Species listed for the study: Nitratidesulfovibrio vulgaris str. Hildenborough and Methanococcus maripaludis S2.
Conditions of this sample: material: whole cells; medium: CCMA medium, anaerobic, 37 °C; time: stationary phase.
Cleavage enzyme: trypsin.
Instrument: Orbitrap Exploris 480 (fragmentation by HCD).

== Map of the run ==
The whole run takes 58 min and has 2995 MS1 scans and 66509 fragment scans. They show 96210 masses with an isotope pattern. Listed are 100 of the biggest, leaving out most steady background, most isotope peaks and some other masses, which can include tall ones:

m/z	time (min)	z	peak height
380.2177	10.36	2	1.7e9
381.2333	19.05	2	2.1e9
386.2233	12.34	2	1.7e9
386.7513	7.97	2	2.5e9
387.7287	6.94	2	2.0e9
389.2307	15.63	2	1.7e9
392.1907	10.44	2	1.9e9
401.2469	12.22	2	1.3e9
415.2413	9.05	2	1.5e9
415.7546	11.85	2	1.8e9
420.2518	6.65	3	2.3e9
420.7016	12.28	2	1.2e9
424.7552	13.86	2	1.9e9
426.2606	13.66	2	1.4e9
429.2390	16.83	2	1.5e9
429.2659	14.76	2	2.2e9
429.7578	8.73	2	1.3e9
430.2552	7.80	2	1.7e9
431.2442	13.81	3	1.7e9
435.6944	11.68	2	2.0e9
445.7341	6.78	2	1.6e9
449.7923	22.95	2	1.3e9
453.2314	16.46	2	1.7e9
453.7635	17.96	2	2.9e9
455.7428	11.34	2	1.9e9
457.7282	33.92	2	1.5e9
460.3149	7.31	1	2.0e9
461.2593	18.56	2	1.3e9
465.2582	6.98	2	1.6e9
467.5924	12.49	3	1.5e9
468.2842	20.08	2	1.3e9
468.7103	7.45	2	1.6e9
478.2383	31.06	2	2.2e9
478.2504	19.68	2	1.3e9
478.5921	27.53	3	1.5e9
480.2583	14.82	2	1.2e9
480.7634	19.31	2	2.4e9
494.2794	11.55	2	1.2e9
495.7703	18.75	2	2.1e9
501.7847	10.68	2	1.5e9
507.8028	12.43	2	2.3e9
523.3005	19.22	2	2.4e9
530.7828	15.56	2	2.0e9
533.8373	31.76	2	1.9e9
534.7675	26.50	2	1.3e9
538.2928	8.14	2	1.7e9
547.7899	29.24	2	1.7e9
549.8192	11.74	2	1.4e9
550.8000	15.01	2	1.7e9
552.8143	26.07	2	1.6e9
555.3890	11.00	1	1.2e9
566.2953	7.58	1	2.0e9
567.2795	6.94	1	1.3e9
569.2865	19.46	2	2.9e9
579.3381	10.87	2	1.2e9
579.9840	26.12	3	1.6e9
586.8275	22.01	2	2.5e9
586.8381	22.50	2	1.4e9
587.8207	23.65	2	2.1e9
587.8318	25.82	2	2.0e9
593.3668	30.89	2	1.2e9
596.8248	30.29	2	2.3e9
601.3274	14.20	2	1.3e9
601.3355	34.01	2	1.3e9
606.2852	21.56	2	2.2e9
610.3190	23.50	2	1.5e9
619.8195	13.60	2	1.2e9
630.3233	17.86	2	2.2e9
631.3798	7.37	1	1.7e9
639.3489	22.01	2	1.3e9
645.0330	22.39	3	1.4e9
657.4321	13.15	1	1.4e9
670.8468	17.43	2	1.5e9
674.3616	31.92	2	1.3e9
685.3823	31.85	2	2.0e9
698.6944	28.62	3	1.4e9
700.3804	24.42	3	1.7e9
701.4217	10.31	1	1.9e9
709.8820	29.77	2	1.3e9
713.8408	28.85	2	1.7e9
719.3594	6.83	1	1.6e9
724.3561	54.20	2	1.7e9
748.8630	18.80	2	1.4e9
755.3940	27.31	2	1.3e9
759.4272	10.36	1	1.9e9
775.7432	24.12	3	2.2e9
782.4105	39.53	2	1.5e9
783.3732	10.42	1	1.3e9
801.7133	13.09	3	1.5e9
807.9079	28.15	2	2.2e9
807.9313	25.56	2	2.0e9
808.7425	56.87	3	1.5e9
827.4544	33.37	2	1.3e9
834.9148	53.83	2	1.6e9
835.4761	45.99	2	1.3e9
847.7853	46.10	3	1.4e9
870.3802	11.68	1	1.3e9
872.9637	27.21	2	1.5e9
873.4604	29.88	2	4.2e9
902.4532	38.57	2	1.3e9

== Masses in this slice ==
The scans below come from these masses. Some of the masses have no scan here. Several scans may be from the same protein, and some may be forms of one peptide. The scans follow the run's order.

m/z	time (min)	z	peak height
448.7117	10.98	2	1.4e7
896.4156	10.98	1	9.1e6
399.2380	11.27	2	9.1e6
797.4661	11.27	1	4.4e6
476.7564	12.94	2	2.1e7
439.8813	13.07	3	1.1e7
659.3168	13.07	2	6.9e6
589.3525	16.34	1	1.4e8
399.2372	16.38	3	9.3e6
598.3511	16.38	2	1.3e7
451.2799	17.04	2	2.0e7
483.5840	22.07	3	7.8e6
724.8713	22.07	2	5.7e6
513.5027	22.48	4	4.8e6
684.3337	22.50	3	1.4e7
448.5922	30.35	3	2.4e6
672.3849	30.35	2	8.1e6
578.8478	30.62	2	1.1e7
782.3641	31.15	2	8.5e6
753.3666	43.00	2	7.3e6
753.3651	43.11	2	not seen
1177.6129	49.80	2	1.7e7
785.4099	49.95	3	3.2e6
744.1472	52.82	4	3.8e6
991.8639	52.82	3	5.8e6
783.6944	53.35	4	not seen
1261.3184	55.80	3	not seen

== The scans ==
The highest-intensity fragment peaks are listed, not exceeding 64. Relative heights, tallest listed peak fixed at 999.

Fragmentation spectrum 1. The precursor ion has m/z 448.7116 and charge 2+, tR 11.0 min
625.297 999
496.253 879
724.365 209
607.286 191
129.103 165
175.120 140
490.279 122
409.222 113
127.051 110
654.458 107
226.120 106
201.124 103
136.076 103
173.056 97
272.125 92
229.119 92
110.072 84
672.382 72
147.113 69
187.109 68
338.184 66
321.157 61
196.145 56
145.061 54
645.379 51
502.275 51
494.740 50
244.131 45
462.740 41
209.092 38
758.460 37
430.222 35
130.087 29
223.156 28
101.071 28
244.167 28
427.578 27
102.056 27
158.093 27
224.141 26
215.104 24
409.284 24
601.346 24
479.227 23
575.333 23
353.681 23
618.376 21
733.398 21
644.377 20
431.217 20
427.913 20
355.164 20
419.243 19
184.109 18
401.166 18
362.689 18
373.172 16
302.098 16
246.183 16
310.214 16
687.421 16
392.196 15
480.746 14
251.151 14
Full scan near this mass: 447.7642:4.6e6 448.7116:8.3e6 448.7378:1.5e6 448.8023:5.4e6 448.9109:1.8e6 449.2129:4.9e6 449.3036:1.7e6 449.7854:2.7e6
Marked peaks: 175.120 -> y1 +R, 338.184 -> y2 +Y, 409.222 -> y3 +A, 496.253 -> y4 +S, 625.297 -> y5 +E, 724.365 -> y6 +V, 362.689 -> y6++, 173.056 -> b2 +GD, 272.125 -> b3 +V, 401.166 -> b4 +E, 158.093 -> y1-NH3, 321.157 -> y2-NH3, 392.196 -> y3-NH3, 479.227 -> y4-NH3, 607.286 -> y5-H2O, 353.681 -> y6-H2O++, 145.061 -> a2, 244.131 -> a3, 373.172 -> a4, 187.109 -> int(DV-CO), 201.124 -> int(VE-CO), 215.104 -> int(DV), 229.119 -> int(VE), 102.056 -> E immonium, 136.076 -> Y immonium
Best match: GDVESAYR (confidence 99%)
Protein: Glutamate synthase, small subunit (gltA, Q728X6, Nitratidesulfovibrio vulgaris)

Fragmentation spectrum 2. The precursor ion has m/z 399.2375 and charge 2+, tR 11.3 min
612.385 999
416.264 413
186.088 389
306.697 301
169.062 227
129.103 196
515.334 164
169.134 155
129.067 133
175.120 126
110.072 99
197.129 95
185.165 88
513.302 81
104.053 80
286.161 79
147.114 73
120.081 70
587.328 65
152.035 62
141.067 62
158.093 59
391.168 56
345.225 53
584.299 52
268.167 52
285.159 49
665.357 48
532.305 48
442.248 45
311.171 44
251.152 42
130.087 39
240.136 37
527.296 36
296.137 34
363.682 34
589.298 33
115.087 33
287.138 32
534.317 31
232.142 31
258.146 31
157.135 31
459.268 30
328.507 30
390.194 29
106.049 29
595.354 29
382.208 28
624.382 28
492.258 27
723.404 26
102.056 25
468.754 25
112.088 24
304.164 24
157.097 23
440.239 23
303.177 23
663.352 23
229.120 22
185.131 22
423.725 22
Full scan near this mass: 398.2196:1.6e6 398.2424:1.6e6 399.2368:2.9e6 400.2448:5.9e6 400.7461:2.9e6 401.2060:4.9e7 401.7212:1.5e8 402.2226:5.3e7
Marked peaks: 175.120 -> y1 +R, 232.142 -> y2 +G, 345.225 -> y3 +I, 416.264 -> y4 +A, 515.334 -> y5 +V, 612.385 -> y6 +P, 306.697 -> y6++, 186.088 -> b2 +GQ, 382.208 -> b4 +PV, 595.354 -> y6-NH3, 169.062 -> b2-NH3, 158.093 -> a2, 157.135 -> int(AI-CO), 169.134 -> int(PV-CO), 185.131 -> int(AI), 197.129 -> int(PV), 268.167 -> int(PVA), 112.088 -> R-NH3 immonium
Best match: GQPVAIGR (confidence 99%)
Protein: Glutamate synthase, small subunit (gltA, Q728X6, Nitratidesulfovibrio vulgaris)

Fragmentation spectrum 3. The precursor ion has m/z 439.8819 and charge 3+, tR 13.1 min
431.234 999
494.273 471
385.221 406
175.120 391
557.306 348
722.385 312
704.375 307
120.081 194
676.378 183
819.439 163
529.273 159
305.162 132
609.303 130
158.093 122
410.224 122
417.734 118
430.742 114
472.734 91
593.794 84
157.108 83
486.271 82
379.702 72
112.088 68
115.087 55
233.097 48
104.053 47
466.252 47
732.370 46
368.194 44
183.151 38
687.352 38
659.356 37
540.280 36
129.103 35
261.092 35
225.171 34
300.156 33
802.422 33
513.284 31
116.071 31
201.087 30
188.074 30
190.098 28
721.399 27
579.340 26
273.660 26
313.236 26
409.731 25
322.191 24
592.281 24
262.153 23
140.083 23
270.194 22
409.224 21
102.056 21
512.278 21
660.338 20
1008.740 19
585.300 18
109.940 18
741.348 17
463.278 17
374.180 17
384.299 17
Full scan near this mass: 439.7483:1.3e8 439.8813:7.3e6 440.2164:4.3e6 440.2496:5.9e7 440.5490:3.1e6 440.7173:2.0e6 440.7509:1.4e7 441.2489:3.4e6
Marked peaks: 175.120 -> y1 +R, 273.660 -> y5++, 379.702 -> y7++ +PD, 472.734 -> y9++ +GE, 529.273 -> y10++ +L, 593.794 -> y11++ +E, 261.092 -> b2 +ME, 374.180 -> b3 +L, 157.108 -> y1-H2O, 158.093 -> y1-NH3, 233.097 -> a2, 102.056 -> E immonium, 104.053 -> M immonium, 112.088 -> R-NH3 immonium
Best match: MELGEPDASGRR (confidence 99%)
Protein: Glutamate synthase, small subunit (gltA, Q728X6, Nitratidesulfovibrio vulgaris)
Likely interfering peptide: RLDTAFR (2+, m/z 439.75): 270.194 -> b2, 322.191 -> y2, 385.221 -> b3, 486.271 -> b4, 494.273 -> y4, 557.306 -> b5, 609.303 -> y5, 704.375 -> b6, 722.385 -> y6

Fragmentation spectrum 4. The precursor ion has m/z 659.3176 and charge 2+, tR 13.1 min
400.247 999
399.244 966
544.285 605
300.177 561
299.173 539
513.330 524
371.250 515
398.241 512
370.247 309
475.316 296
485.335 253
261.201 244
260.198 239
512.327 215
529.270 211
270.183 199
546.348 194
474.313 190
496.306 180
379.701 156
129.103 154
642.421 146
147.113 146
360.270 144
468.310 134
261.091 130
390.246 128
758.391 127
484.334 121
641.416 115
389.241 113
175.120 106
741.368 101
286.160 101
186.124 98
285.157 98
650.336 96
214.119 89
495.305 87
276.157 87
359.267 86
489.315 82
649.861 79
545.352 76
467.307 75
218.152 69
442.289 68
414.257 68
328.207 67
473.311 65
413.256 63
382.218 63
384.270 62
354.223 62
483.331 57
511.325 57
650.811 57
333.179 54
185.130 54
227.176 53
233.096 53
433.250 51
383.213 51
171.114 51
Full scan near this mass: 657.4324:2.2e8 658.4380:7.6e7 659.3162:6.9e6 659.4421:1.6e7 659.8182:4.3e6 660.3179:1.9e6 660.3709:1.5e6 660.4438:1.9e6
Same neutral mass as scan 3, in a different charge state and at about the same time. Recurring here: scan 3's b2, y1, y7++ and y10++.
Marked peaks: 175.120 -> y1 +R, 758.391 -> y7, 379.701 -> y7++, 529.270 -> y10++ +LGE, 261.091 -> b2 +ME, 741.368 -> y7-NH3, 233.096 -> a2
Best match: MELGEPDASGRR (confidence 90%)
Protein: Glutamate synthase, small subunit (gltA, Q728X6, Nitratidesulfovibrio vulgaris)

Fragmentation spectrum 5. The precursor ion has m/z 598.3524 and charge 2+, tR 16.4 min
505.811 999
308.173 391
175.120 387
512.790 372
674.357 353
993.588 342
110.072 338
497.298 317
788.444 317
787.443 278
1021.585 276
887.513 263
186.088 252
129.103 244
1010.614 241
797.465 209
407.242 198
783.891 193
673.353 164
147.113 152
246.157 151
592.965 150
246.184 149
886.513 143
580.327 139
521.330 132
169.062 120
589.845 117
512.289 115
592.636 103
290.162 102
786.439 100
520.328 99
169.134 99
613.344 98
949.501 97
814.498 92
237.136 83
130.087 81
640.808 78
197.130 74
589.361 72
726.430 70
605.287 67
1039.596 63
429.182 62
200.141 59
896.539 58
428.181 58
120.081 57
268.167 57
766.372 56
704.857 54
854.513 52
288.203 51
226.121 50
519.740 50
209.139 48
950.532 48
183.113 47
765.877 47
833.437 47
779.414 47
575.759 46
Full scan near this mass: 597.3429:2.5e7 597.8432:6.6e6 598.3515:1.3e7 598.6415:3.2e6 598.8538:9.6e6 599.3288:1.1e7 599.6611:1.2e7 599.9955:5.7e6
Against scan 2, this peptide measures about 398.23 Da heavier. The peaks in common include scan 2's b2 and y1. Moved by the same mass, divided by the ion's charge: that scan's y4 to 814.498 (y7 here), y6 to 1010.614 (y9 here), y6++ to 505.811 (y9++ here).
Marked peaks: 175.120 -> y1 +R, 814.498 -> y7, 1010.614 -> y9 +PV, 505.811 -> y9++, 186.088 -> b2 +GQ, 1021.585 -> b10, 613.344 -> y5-NH3, 726.430 -> y6-NH3, 797.465 -> y7-NH3, 896.539 -> y8-NH3, 993.588 -> y9-NH3, 497.298 -> y9-NH3++, 169.062 -> b2-NH3, 268.167 -> int(PVA)
Best match: GQPVAIGRLER (confidence 90%)
Protein: Glutamate synthase, small subunit (gltA, Q728X6, Nitratidesulfovibrio vulgaris)
Likely interfering peptide: GLHVLPQSDVK (2+, m/z 596.84): 147.113 -> y1, 246.184 -> y2, 308.173 -> b3, 407.242 -> b4, 520.328 -> b5, 673.353 -> y6, 786.439 -> y7

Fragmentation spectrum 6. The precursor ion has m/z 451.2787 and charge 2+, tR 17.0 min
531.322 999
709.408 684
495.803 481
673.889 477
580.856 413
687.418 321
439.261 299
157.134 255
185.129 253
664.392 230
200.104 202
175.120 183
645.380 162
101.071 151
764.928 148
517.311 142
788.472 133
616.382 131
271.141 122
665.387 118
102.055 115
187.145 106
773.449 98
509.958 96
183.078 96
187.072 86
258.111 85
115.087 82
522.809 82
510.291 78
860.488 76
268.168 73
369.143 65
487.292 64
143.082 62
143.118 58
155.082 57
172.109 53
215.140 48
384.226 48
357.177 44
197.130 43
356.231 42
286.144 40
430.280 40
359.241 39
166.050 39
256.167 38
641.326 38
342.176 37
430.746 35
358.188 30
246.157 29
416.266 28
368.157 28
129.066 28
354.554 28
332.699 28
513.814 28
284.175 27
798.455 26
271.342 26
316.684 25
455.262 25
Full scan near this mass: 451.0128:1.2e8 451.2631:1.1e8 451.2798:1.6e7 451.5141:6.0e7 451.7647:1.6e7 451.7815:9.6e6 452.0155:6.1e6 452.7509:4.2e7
Marked peaks: 175.120 -> y1 +R, 416.266 -> y3 +LQ, 517.311 -> y4 +T, 616.382 -> y5 +V, 687.418 -> y6 +A, 788.472 -> y7 +T, 215.140 -> b2 +LT, 197.130 -> b2-H2O, 268.168 -> b3-H2O, 187.145 -> a2, 101.071 -> Q immonium
Best match: LTAVTLQR (confidence 90%)
Protein: Glutamate synthase, small subunit (gltA, Q728X6, Nitratidesulfovibrio vulgaris)
Likely interfering peptide: IAAQAGEVALGRPHALAR (4+, m/z 451.01): 185.129 -> b2, 246.157 -> y2, 256.167 -> b3, 359.241 -> y3, 384.226 -> b4, 430.280 -> y4, 455.262 -> b5, 641.326 -> b7, 664.392 -> y6

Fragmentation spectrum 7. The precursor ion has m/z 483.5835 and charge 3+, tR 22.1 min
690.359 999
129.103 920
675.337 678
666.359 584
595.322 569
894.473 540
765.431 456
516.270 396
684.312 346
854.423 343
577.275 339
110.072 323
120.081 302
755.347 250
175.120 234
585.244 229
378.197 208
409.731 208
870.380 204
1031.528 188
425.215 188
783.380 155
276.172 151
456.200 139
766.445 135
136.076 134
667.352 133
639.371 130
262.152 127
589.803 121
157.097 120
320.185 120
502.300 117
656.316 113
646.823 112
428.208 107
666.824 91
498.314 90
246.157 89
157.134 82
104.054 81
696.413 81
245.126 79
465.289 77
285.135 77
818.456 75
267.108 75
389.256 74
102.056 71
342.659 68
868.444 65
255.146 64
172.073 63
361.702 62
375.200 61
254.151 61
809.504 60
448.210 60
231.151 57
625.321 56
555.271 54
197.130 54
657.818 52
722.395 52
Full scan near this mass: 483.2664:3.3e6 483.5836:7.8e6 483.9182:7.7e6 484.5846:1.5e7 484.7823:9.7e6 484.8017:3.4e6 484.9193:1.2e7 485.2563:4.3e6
Marked peaks: 175.120 -> y1 +R, 262.152 -> y2 +S, 425.215 -> y3 +Y, 595.322 -> y5 +LG, 666.359 -> y6 +A, 765.431 -> y7 +V, 894.473 -> y8 +E, 1031.528 -> y9 +H, 516.270 -> y9++, 589.803 -> y10++ +F, 646.823 -> y11++ +N, 675.337 -> y12++ +G, 157.097 -> b2 +VG, 555.271 -> b5 +NFH, 684.312 -> b6 +E, 342.659 -> b6++, 783.380 -> b7 +V, 854.423 -> b8 +A, 245.126 -> y2-NH3, 666.824 -> y12-NH3++, 129.103 -> a2, 656.316 -> a6, 172.073 -> int(GN), 267.108 -> int(HE), 285.135 -> int(FH), 456.200 -> int(GNFH), 102.056 -> E immonium, 110.072 -> H immonium, 120.081 -> F immonium, 136.076 -> Y immonium
Best match: VGNFHEVALGYSR (confidence 99%)
Protein: Glutamate synthase, small subunit (gltA, Q728X6, Nitratidesulfovibrio vulgaris)

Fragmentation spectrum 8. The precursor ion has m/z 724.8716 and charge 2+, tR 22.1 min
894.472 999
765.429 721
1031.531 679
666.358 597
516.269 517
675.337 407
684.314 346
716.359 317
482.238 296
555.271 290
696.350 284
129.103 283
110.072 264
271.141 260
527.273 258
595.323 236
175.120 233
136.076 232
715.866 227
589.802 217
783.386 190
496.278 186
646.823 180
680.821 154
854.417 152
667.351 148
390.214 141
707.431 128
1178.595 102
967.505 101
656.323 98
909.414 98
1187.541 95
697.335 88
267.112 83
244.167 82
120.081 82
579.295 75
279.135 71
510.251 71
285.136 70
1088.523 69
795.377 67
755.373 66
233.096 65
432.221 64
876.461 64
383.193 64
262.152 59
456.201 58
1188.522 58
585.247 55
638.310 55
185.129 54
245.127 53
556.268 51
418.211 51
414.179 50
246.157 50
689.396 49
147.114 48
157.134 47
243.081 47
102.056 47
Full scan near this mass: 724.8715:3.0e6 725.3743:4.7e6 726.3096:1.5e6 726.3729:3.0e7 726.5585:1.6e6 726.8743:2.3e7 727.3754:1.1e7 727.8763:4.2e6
The same neutral mass as scan 7, at another charge and at about the same time. Shared peaks include scan 7's y6, y7, y8, y9, y9++, y10++, y11++ and y12++.
Marked peaks: 175.120 -> y1 +R, 262.152 -> y2 +S, 482.238 -> y4 +GY, 595.323 -> y5 +L, 666.358 -> y6 +A, 765.429 -> y7 +V, 894.472 -> y8 +E, 1031.531 -> y9 +H, 516.269 -> y9++, 1178.595 -> y10 +F, 589.802 -> y10++, 646.823 -> y11++ +N, 675.337 -> y12++ +G, 271.141 -> b3 +VGN, 418.211 -> b4 +F, 555.271 -> b5 +H, 684.314 -> b6 +E, 783.386 -> b7 +V, 854.417 -> b8 +A, 967.505 -> b9 +L, 245.127 -> y2-NH3, 876.461 -> y8-H2O, 638.310 -> y11-NH3++, 383.193 -> b7-H2O++, 129.103 -> a2, 390.214 -> a4, 527.273 -> a5, 656.323 -> a6, 715.866 -> precursor-H2O++, 716.359 -> precursor-NH3++, 157.134 -> int(AL-CO), 185.129 -> int(AL), 267.112 -> int(HE), 285.136 -> int(FH), 414.179 -> int(FHE), 456.201 -> int(GNFH), 102.056 -> E immonium, 110.072 -> H immonium, 120.081 -> F immonium, 136.076 -> Y immonium
Best match: VGNFHEVALGYSR (confidence 99%)
Protein: Glutamate synthase, small subunit (gltA, Q728X6, Nitratidesulfovibrio vulgaris)

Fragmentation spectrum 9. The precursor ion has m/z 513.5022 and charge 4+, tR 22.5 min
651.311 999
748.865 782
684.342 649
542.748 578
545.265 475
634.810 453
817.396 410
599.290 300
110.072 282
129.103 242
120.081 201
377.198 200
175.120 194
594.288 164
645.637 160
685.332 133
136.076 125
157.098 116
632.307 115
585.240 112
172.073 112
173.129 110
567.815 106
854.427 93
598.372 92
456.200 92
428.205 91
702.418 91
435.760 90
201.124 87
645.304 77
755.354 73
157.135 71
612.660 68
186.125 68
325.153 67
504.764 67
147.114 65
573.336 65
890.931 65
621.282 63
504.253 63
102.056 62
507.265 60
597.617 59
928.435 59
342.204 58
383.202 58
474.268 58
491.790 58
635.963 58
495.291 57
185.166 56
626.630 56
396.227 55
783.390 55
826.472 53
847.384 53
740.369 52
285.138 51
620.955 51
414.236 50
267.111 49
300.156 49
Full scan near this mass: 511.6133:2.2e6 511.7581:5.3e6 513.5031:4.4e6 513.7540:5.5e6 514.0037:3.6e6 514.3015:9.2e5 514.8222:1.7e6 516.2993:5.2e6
Against scan 7, this peptide measures about 602.25 Da heavier. Recurring here: that scan's b2, b7, b8 and y1. Shifted by that mass, divided by the ion's charge: that scan's y9++ to 817.396 (y14++ here), y10++ to 890.931 (y15++ here).
Marked peaks: 175.120 -> y1 +R, 377.198 -> y3 +AM, 542.748 -> y9++, 599.290 -> y10++ +L, 634.810 -> y11++ +A, 684.342 -> y12++ +V, 748.865 -> y13++ +E, 817.396 -> y14++ +H, 545.265 -> y14+++, 890.931 -> y15++ +F, 632.307 -> y16+++ +N, 651.311 -> y17+++ +G, 157.098 -> b2 +VG, 783.390 -> b7, 854.427 -> b8 +A, 847.384 -> y7-NH3, 504.253 -> b10-NH3++, 129.103 -> a2, 172.073 -> int(GN), 267.111 -> int(HE), 285.138 -> int(FH), 300.156 -> int(EVA), 456.200 -> int(GNFH), 102.056 -> E immonium, 110.072 -> H immonium, 120.081 -> F immonium, 136.076 -> Y immonium
Best match: VGNFHEVALGYSREDAMR (confidence 99%)
Protein: Glutamate synthase, small subunit (gltA, Q728X6, Nitratidesulfovibrio vulgaris)

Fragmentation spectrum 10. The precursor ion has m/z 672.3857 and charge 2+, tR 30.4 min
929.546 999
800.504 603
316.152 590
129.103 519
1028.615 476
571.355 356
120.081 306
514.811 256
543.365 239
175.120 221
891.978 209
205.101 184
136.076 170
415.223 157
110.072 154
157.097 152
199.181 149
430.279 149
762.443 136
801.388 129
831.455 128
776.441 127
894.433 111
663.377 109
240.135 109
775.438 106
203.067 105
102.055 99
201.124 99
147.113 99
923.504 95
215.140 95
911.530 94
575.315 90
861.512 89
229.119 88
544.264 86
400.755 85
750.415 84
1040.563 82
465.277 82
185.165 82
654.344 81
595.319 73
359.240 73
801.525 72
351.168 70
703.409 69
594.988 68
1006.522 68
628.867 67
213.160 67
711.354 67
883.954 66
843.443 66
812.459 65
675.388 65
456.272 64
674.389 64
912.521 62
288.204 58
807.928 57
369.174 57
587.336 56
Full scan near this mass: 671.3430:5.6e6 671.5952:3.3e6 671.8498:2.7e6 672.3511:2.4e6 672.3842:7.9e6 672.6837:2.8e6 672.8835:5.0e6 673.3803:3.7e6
Marked peaks: 175.120 -> y1 +R, 288.204 -> y2 +L, 359.240 -> y3 +A, 430.279 -> y4 +A, 543.365 -> y5 +I, 800.504 -> y7 +KE, 400.755 -> y7++, 929.546 -> y8 +E, 465.277 -> y8++, 1028.615 -> y9 +V, 514.811 -> y9++, 571.355 -> y10++ +I, 628.867 -> y11++ +D, 203.067 -> b2 +SD, 316.152 -> b3 +I, 415.223 -> b4 +V, 544.264 -> b5 +E, 911.530 -> y8-H2O, 912.521 -> y8-NH3, 456.272 -> y8-H2O++, 654.344 -> b6-H2O, 663.377 -> precursor-H2O++, 185.165 -> int(IV-CO), 201.124 -> int(DI-CO), 213.160 -> int(IV), 229.119 -> int(DI), 102.055 -> E immonium
Best match: SDIVEKEIAALR (confidence 99%)
Protein: Glutamate synthase, small subunit (gltA, Q728X6, Nitratidesulfovibrio vulgaris)

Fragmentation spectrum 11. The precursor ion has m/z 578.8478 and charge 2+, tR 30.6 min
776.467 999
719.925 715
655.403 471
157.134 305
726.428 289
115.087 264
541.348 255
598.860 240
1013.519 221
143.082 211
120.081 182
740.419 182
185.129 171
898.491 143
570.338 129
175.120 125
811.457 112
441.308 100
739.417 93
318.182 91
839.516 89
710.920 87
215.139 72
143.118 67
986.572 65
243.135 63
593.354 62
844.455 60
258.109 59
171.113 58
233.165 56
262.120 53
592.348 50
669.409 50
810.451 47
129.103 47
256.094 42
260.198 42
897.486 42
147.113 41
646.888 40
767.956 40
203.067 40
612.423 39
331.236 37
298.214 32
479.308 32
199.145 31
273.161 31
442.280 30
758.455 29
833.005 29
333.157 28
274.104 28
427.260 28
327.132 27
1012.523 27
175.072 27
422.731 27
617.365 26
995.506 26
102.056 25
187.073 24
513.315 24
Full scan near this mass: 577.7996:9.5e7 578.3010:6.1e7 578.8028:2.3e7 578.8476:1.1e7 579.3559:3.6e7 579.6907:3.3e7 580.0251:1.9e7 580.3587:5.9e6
Marked peaks: 175.120 -> y1 +R, 442.280 -> y4 +GLP, 513.315 -> y5 +A, 570.338 -> y6 +G, 669.409 -> y7 +V, 726.428 -> y8 +G, 839.516 -> y9 +I, 171.113 -> b2 +AV, 318.182 -> b3 +F, 143.118 -> a2, 120.081 -> F immonium
Best match: AVFIGVGAGLPR (confidence 99%)
Protein: Glutamate synthase, small subunit (gltA, Q728X6, Nitratidesulfovibrio vulgaris)
Likely interfering peptide: AADSAFNFALK (2+, m/z 577.80): 143.082 -> b2, 147.113 -> y1, 258.109 -> b3, 260.198 -> y2, 331.236 -> y3, 592.348 -> y5, 739.417 -> y6, 810.451 -> y7, 897.486 -> y8

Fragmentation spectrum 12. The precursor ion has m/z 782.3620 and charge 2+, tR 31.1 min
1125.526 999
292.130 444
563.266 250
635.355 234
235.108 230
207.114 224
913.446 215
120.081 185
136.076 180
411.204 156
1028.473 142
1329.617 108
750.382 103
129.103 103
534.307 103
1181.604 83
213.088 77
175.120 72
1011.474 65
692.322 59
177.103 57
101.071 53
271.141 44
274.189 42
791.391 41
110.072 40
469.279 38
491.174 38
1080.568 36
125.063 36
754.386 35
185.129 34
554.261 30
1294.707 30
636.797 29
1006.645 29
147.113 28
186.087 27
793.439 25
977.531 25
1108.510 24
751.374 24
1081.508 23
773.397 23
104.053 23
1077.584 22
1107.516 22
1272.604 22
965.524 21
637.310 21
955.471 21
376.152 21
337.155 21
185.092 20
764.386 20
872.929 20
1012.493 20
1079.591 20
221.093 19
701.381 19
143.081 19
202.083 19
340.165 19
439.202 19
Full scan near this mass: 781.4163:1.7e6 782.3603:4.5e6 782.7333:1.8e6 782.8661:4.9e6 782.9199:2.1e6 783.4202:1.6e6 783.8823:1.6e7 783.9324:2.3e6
Marked peaks: 175.120 -> y1 +R, 534.307 -> y4 +PVY, 635.355 -> y5 +T, 750.382 -> y6 +D, 913.446 -> y7 +Y, 1028.473 -> y8 +D, 1125.526 -> y9 +P, 563.266 -> y9++, 1272.604 -> y10 +F, 636.797 -> y10++, 1329.617 -> y11 +G, 235.108 -> b2 +AY, 292.130 -> b3 +G, 439.202 -> b4 +F, 1107.516 -> y9-H2O, 1108.510 -> y9-NH3, 554.261 -> y9-H2O++, 207.114 -> a2, 411.204 -> a4, 185.092 -> int(PD-CO), 213.088 -> int(PD), 221.093 -> int(YG), 376.152 -> int(PDY), 120.081 -> F immonium, 136.076 -> Y immonium
Best match: AYGFPDYDTPVYR (confidence 98%)
Protein: Glutamate synthase, small subunit (gltA, Q728X6, Nitratidesulfovibrio vulgaris)

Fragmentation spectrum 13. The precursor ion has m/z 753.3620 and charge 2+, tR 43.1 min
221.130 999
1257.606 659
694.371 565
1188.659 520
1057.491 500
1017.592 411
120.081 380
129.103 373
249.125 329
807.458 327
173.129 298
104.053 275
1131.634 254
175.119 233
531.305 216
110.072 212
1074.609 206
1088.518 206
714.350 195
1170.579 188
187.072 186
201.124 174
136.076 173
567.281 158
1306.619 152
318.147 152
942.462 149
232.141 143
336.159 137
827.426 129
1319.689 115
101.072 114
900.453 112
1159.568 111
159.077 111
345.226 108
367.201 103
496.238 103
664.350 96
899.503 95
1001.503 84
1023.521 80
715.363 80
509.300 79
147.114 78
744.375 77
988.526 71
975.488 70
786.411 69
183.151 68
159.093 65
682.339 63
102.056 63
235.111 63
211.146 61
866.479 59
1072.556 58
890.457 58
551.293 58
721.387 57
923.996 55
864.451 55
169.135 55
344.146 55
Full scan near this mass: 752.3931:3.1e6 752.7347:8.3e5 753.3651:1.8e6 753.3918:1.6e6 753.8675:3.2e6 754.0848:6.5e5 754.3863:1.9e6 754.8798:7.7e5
Marked peaks: 147.114 -> y1 +K, 367.201 -> y3 +GY, 496.238 -> y4 +E, 567.281 -> y5 +A, 714.350 -> y6 +F, 942.462 -> y8 +DL, 1057.491 -> y9 +D, 1170.579 -> y10 +I, 1257.606 -> y11 +S, 249.125 -> b2 +TF, 336.159 -> b3 +S, 129.103 -> y1-H2O, 318.147 -> b3-H2O, 221.130 -> a2, 344.146 -> int(IDD), 102.056 -> E immonium, 120.081 -> F immonium, 136.076 -> Y immonium
Best match: TFSIDDLFAEGYK (confidence 99%)
Protein: Glutamate synthase, small subunit (gltA, Q728X6, Nitratidesulfovibrio vulgaris)
Likely interfering peptide: GEMGGGPIIYWLGR (2+, m/z 753.39): 175.119 -> y1, 187.072 -> b2, 232.141 -> y2, 345.226 -> y3, 531.305 -> y4, 694.371 -> y5, 807.458 -> y6, 1017.592 -> y8, 1074.609 -> y9, 1131.634 -> y10, 1188.659 -> y11

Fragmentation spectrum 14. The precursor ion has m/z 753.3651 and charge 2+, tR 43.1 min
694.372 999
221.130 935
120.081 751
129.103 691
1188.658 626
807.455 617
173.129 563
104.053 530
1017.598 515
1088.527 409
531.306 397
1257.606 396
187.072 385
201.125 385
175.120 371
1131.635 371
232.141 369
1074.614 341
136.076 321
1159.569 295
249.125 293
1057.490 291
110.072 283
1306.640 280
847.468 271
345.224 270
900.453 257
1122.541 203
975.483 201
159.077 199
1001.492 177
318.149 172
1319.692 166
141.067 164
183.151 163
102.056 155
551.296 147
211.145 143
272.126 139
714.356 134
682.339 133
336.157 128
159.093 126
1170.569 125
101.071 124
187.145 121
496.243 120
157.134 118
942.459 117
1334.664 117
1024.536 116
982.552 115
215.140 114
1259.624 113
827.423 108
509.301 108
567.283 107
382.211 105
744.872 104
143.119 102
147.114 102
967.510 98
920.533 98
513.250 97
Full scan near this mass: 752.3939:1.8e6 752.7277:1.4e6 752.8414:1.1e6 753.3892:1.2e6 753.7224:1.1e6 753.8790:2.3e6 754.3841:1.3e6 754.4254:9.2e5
The same precursor as scan 13 and at about the same time. The peaks in common include scan 13's y1, y4, y5, y6, y8, y9, y10 and y11.
Marked peaks: 147.114 -> y1 +K, 496.243 -> y4 +EGY, 567.283 -> y5 +A, 714.356 -> y6 +F, 827.423 -> y7 +L, 942.459 -> y8 +D, 1057.490 -> y9 +D, 1170.569 -> y10 +I, 1257.606 -> y11 +S, 249.125 -> b2 +TF, 336.157 -> b3 +S, 129.103 -> y1-H2O, 318.149 -> b3-H2O, 221.130 -> a2, 102.056 -> E immonium, 120.081 -> F immonium, 136.076 -> Y immonium
Best match: TFSIDDLFAEGYK (confidence 99%)
Protein: Glutamate synthase, small subunit (gltA, Q728X6, Nitratidesulfovibrio vulgaris)
Likely interfering peptide: GEMGGGPIIYWLGR (2+, m/z 753.39): 175.120 -> y1, 187.072 -> b2, 232.141 -> y2, 345.224 -> y3, 531.306 -> y4, 694.372 -> y5, 807.455 -> y6, 1017.598 -> y8, 1074.614 -> y9, 1131.635 -> y10, 1188.658 -> y11, 1319.692 -> y12

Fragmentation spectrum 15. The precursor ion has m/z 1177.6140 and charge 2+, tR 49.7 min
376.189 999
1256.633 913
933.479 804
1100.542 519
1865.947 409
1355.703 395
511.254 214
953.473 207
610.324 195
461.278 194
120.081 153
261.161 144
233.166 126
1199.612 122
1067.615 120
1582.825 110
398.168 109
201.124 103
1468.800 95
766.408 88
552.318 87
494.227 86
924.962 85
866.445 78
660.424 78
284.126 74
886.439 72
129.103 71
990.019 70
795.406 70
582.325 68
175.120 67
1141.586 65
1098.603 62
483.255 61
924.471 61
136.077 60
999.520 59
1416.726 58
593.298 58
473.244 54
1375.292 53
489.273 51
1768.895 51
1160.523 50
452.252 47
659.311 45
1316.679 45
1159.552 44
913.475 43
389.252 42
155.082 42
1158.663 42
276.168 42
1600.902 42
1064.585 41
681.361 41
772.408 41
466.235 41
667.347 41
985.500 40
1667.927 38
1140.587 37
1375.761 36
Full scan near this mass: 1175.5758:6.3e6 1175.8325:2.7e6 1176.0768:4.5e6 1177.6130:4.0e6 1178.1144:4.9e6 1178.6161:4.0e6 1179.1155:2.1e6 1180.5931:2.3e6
Marked peaks: 175.120 -> y1 +R, 276.168 -> y2 +T, 389.252 -> y3 +L, 552.318 -> y4 +Y, 681.361 -> y5 +E, 795.406 -> y6 +N, 866.445 -> y7 +A, 953.473 -> y8 +S, 1100.542 -> y9 +F, 1199.612 -> y10 +V, 1256.633 -> y11 +G, 1355.703 -> y12 +V, 1468.800 -> y13 +L, 1582.825 -> y14 +N, 1768.895 -> y16 +GE, 1865.947 -> y17 +P, 933.479 -> y17++, 990.019 -> y18++ +I, 261.161 -> b2 +FL, 376.189 -> b3 +D, 489.273 -> b4 +I, 886.439 -> b8, 999.520 -> b9 +L, 924.471 -> y17-H2O++, 924.962 -> y17-NH3++, 233.166 -> a2, 461.278 -> a4, 155.082 -> int(PG), 284.126 -> int(PGE), 398.168 -> int(PGEN), 511.254 -> int(PGENL), 610.324 -> int(PGENLV), 120.081 -> F immonium, 136.077 -> Y immonium
Best match: FLDIPGENLVGVFSANEYLTR (confidence 99%)
Protein: Glutamate synthase, small subunit (gltA, Q728X6, Nitratidesulfovibrio vulgaris)

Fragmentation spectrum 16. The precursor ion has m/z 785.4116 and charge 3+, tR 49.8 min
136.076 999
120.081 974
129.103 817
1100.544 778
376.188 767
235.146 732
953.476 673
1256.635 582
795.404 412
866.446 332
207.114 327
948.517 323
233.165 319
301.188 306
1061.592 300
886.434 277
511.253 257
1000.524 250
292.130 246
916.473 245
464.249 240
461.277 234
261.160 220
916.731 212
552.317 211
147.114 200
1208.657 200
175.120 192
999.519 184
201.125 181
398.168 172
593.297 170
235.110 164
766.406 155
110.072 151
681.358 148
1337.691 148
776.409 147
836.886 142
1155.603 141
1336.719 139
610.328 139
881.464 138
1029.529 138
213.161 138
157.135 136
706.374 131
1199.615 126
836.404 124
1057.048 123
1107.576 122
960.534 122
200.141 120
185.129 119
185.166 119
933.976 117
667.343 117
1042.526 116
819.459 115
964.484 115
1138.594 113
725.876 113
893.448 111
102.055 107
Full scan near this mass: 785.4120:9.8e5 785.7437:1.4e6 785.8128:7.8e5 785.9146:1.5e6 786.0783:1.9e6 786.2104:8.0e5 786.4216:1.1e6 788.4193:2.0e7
Same neutral mass as scan 15, at another charge and at about the same time. The peaks in common include that scan's y4, y5, y6, y7, y8, y9, y10 and y11.
Marked peaks: 175.120 -> y1 +R, 552.317 -> y4 +YLT, 681.358 -> y5 +E, 795.404 -> y6 +N, 866.446 -> y7 +A, 953.476 -> y8 +S, 1100.544 -> y9 +F, 1199.615 -> y10 +V, 1256.635 -> y11 +G, 261.160 -> b2 +FL, 376.188 -> b3 +D, 886.434 -> b8, 999.519 -> b9 +L, 1155.603 -> b11 +VG, 1337.691 -> y12-H2O, 1138.594 -> b11-NH3, 233.165 -> a2, 185.166 -> int(LV-CO), 207.114 -> int(FS-CO), 213.161 -> int(LV), 235.110 -> int(FS), 398.168 -> int(PGEN), 511.253 -> int(PGENL), 102.055 -> E immonium, 120.081 -> F immonium, 136.076 -> Y immonium
Best match: FLDIPGENLVGVFSANEYLTR (confidence 99%)
Protein: Glutamate synthase, small subunit (gltA, Q728X6, Nitratidesulfovibrio vulgaris)

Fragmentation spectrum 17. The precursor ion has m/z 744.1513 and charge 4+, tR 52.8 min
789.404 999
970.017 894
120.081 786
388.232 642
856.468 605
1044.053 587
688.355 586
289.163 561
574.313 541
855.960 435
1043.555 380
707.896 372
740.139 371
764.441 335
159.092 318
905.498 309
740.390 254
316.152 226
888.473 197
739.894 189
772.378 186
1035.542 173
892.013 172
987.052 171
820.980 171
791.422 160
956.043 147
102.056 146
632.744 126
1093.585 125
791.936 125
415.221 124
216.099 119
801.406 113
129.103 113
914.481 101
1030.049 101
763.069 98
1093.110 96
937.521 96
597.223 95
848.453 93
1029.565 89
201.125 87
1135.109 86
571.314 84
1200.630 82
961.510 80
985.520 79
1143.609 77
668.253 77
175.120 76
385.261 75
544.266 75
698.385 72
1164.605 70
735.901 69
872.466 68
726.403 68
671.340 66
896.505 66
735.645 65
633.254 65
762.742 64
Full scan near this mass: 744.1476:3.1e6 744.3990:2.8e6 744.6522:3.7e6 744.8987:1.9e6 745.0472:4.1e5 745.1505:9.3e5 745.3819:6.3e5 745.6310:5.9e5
Against scan 10, this peptide measures about 1629.82 Da heavier. Recurring here: that scan's b3, b4, b5 and y1.
Marked peaks: 175.120 -> y1 +R, 289.163 -> y3 +GG, 388.232 -> y4 +V, 574.313 -> y5 +W, 688.355 -> y6 +N, 789.404 -> y7 +T, 888.473 -> y8 +V, 1035.542 -> y9 +F, 316.152 -> b3 +SDI, 415.221 -> b4 +V, 544.266 -> b5 +E, 801.406 -> b7 +KE, 914.481 -> b8 +I, 985.520 -> b9 +A, 855.960 -> b15++, 905.498 -> b16++ +V, 970.017 -> b17++ +E, 1043.555 -> b18++ +F, 1143.609 -> b20++ +VT, 762.742 -> b20+++, 1200.630 -> b21++ +N, 772.378 -> y7-NH3, 961.510 -> b17-NH3++, 739.894 -> precursor-NH3++++, 201.125 -> int(VT), 216.099 -> int(TN), 102.056 -> E immonium, 120.081 -> F immonium, 159.092 -> W immonium, 740.139 -> precursor-NH3++++ 13C, 740.390 -> precursor-NH3++++ 13C2, 856.468 -> b15++ 13C, 1044.053 -> b18++ 13C
Best match: SDIVEKEIAALRQQEVEFVTNWVGGR (confidence 90%)
Protein: Glutamate synthase, small subunit (gltA, Q728X6, Nitratidesulfovibrio vulgaris)

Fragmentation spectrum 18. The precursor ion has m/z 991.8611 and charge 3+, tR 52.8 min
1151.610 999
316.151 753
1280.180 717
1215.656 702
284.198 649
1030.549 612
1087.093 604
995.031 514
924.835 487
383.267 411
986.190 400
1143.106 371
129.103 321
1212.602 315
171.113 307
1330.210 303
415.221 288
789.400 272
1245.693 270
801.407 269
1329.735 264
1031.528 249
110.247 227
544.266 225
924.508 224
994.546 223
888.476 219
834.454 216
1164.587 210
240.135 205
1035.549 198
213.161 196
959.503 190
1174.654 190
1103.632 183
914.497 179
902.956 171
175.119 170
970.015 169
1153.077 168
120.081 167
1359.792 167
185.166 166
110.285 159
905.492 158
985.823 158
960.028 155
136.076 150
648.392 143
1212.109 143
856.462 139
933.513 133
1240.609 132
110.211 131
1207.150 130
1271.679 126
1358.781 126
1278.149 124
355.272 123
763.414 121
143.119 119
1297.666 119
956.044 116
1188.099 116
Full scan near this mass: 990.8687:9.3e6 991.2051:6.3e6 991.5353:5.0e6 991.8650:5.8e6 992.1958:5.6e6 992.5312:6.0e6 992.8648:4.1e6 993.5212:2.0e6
The same neutral mass as scan 17, in a different charge state and at about the same time. The peaks in common include that scan's b7, b8, b16++, b17++, y1, y7, y8 and y9.
Marked peaks: 175.119 -> y1 +R, 789.400 -> y7, 888.476 -> y8 +V, 1035.549 -> y9 +F, 1164.587 -> y10 +E, 902.956 -> y15++, 959.503 -> y16++ +L, 995.031 -> y17++ +A, 1030.549 -> y18++ +A, 1087.093 -> y19++ +I, 1151.610 -> y20++ +E, 1215.656 -> y21++ +K, 1280.180 -> y22++ +E, 1329.735 -> y23++ +V, 924.508 -> y24+++ +I, 316.151 -> b3 +SDI, 415.221 -> b4 +V, 544.266 -> b5 +E, 801.407 -> b7 +KE, 914.497 -> b8 +I, 905.492 -> b16++, 970.015 -> b17++ +E, 1143.106 -> y20-NH3++, 1207.150 -> y21-NH3++, 1271.679 -> y22-NH3++, 986.190 -> precursor-NH3+++, 185.166 -> int(IV-CO), 213.161 -> int(IV), 120.081 -> F immonium, 924.835 -> y24+++ 13C
Best match: SDIVEKEIAALRQQEVEFVTNWVGGR (confidence 99%)
Protein: Glutamate synthase, small subunit (gltA, Q728X6, Nitratidesulfovibrio vulgaris)

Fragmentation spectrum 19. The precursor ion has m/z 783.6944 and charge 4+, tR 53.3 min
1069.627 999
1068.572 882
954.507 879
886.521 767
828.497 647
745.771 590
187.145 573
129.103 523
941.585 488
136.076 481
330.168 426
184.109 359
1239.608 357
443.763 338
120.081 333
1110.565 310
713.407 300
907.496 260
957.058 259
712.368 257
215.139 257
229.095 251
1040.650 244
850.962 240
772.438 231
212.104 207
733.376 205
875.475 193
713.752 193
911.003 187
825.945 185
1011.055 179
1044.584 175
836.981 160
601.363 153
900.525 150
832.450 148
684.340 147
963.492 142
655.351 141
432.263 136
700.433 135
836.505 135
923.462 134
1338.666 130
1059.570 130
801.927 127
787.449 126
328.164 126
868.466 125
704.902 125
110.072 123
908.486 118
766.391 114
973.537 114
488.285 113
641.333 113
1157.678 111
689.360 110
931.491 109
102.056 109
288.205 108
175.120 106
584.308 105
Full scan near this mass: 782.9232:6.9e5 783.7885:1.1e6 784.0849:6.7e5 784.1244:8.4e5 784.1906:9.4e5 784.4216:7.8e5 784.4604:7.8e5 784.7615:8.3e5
Marked peaks: 886.521 -> y7, 443.763 -> y7++, 432.263 -> b4, 850.962 -> b16++, 907.496 -> b17++ +L, 129.103 -> y1-H2O, 772.438 -> y6-NH3, 1044.584 -> precursor+++, 102.056 -> E immonium, 110.072 -> H immonium, 120.081 -> F immonium, 136.076 -> Y immonium
Best match: GFKVTVYEALHELGGVLVYGIPEFRLPK (confidence 60%)
Protein: Glutamate synthase, small subunit (gltA, Q728X6, Nitratidesulfovibrio vulgaris), if the peptide is right
Likely interfering peptide: NPPQLQVFQEKVLGAVIAELR (3+, m/z 783.79): 175.120 -> y1, 212.104 -> b2, 288.205 -> y2, 488.285 -> y4, 828.497 -> y8, 941.585 -> y9, 1040.650 -> y10

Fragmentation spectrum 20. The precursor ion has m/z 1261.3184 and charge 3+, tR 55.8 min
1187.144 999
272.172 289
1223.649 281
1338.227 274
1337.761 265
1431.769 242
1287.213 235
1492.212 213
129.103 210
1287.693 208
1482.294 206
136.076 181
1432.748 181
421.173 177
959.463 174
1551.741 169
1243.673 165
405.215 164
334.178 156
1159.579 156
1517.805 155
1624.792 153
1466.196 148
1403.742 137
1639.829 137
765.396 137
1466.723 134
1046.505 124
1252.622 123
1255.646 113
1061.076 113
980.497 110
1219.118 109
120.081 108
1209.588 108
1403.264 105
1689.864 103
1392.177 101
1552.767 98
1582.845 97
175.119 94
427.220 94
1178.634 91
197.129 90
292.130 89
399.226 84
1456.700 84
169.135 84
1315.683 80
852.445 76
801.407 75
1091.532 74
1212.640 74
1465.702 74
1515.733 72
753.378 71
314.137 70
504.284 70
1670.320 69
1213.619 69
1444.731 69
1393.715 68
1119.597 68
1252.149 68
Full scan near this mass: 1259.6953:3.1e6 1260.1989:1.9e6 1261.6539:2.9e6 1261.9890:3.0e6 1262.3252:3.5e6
Marked peaks: 175.119 -> y1 +R, 1187.144 -> y25++, 1243.673 -> y26++ +I, 1287.213 -> y27++ +S, 1403.264 -> y29++ +MT, 1431.769 -> y30++ +G, 1482.294 -> y31++ +T, 1517.805 -> y32++ +A, 1639.829 -> y34++ +DE, 334.178 -> b3 +GYI, 405.215 -> b4 +A, 504.284 -> b5 +V, 1178.634 -> y25-NH3++, 959.463 -> b10-H2O, 1255.646 -> precursor-NH3+++, 292.130 -> int(YAG), 399.226 -> int(IAVD), 136.076 -> Y immonium
Best match: GYIAVDEATGMTSIPGVYAGGDIVTGAATVILAMGAGRR (confidence 90%)
Protein: Glutamate synthase, small subunit (gltA, Q728X6, Nitratidesulfovibrio vulgaris)

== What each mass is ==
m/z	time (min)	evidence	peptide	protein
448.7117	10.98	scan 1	GDVESAYR	gltA
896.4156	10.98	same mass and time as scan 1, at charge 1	GDVESAYR	gltA
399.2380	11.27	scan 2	GQPVAIGR	gltA
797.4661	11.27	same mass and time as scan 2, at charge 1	GQPVAIGR	gltA
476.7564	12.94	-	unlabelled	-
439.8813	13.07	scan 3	MELGEPDASGRR	gltA
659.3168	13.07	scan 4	MELGEPDASGRR	gltA
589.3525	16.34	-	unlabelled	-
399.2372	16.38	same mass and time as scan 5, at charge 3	GQPVAIGRLER	gltA
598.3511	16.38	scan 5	GQPVAIGRLER	gltA
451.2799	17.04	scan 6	LTAVTLQR	gltA
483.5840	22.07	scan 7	VGNFHEVALGYSR	gltA
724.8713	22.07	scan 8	VGNFHEVALGYSR	gltA
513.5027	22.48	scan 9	VGNFHEVALGYSREDAMR	gltA
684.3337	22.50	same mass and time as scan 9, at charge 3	VGNFHEVALGYSREDAMR	gltA
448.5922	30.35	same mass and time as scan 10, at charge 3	SDIVEKEIAALR	gltA
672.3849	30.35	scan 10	SDIVEKEIAALR	gltA
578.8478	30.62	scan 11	AVFIGVGAGLPR	gltA
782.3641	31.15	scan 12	AYGFPDYDTPVYR	gltA
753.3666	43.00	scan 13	TFSIDDLFAEGYK	gltA
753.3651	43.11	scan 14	TFSIDDLFAEGYK	gltA
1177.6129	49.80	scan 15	FLDIPGENLVGVFSANEYLTR	gltA
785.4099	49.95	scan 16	FLDIPGENLVGVFSANEYLTR	gltA
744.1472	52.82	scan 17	SDIVEKEIAALRQQEVEFVTNWVGGR	gltA
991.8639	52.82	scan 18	SDIVEKEIAALRQQEVEFVTNWVGGR	gltA
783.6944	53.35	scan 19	GFKVTVYEALHELGGVLVYGIPEFRLPK (uncertain)	gltA, if the peptide is right
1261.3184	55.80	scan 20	GYIAVDEATGMTSIPGVYAGGDIVTGAATVILAMGAGRR	gltA

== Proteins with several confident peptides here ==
- Scans 1, 2, 3, 4, 5, 6, 7, 8, 9, 10, 11, 12, 13, 14, 15, 16, 17, 18 and 20: 14 peptides of Glutamate synthase, small subunit (gltA, Q728X6, Nitratidesulfovibrio vulgaris). These scans cover residues 25-42, 75-82, 114-124, 202-273, 279-291, 364-383 and 425-463 of its 476 residues. Scan 19 may belong here too.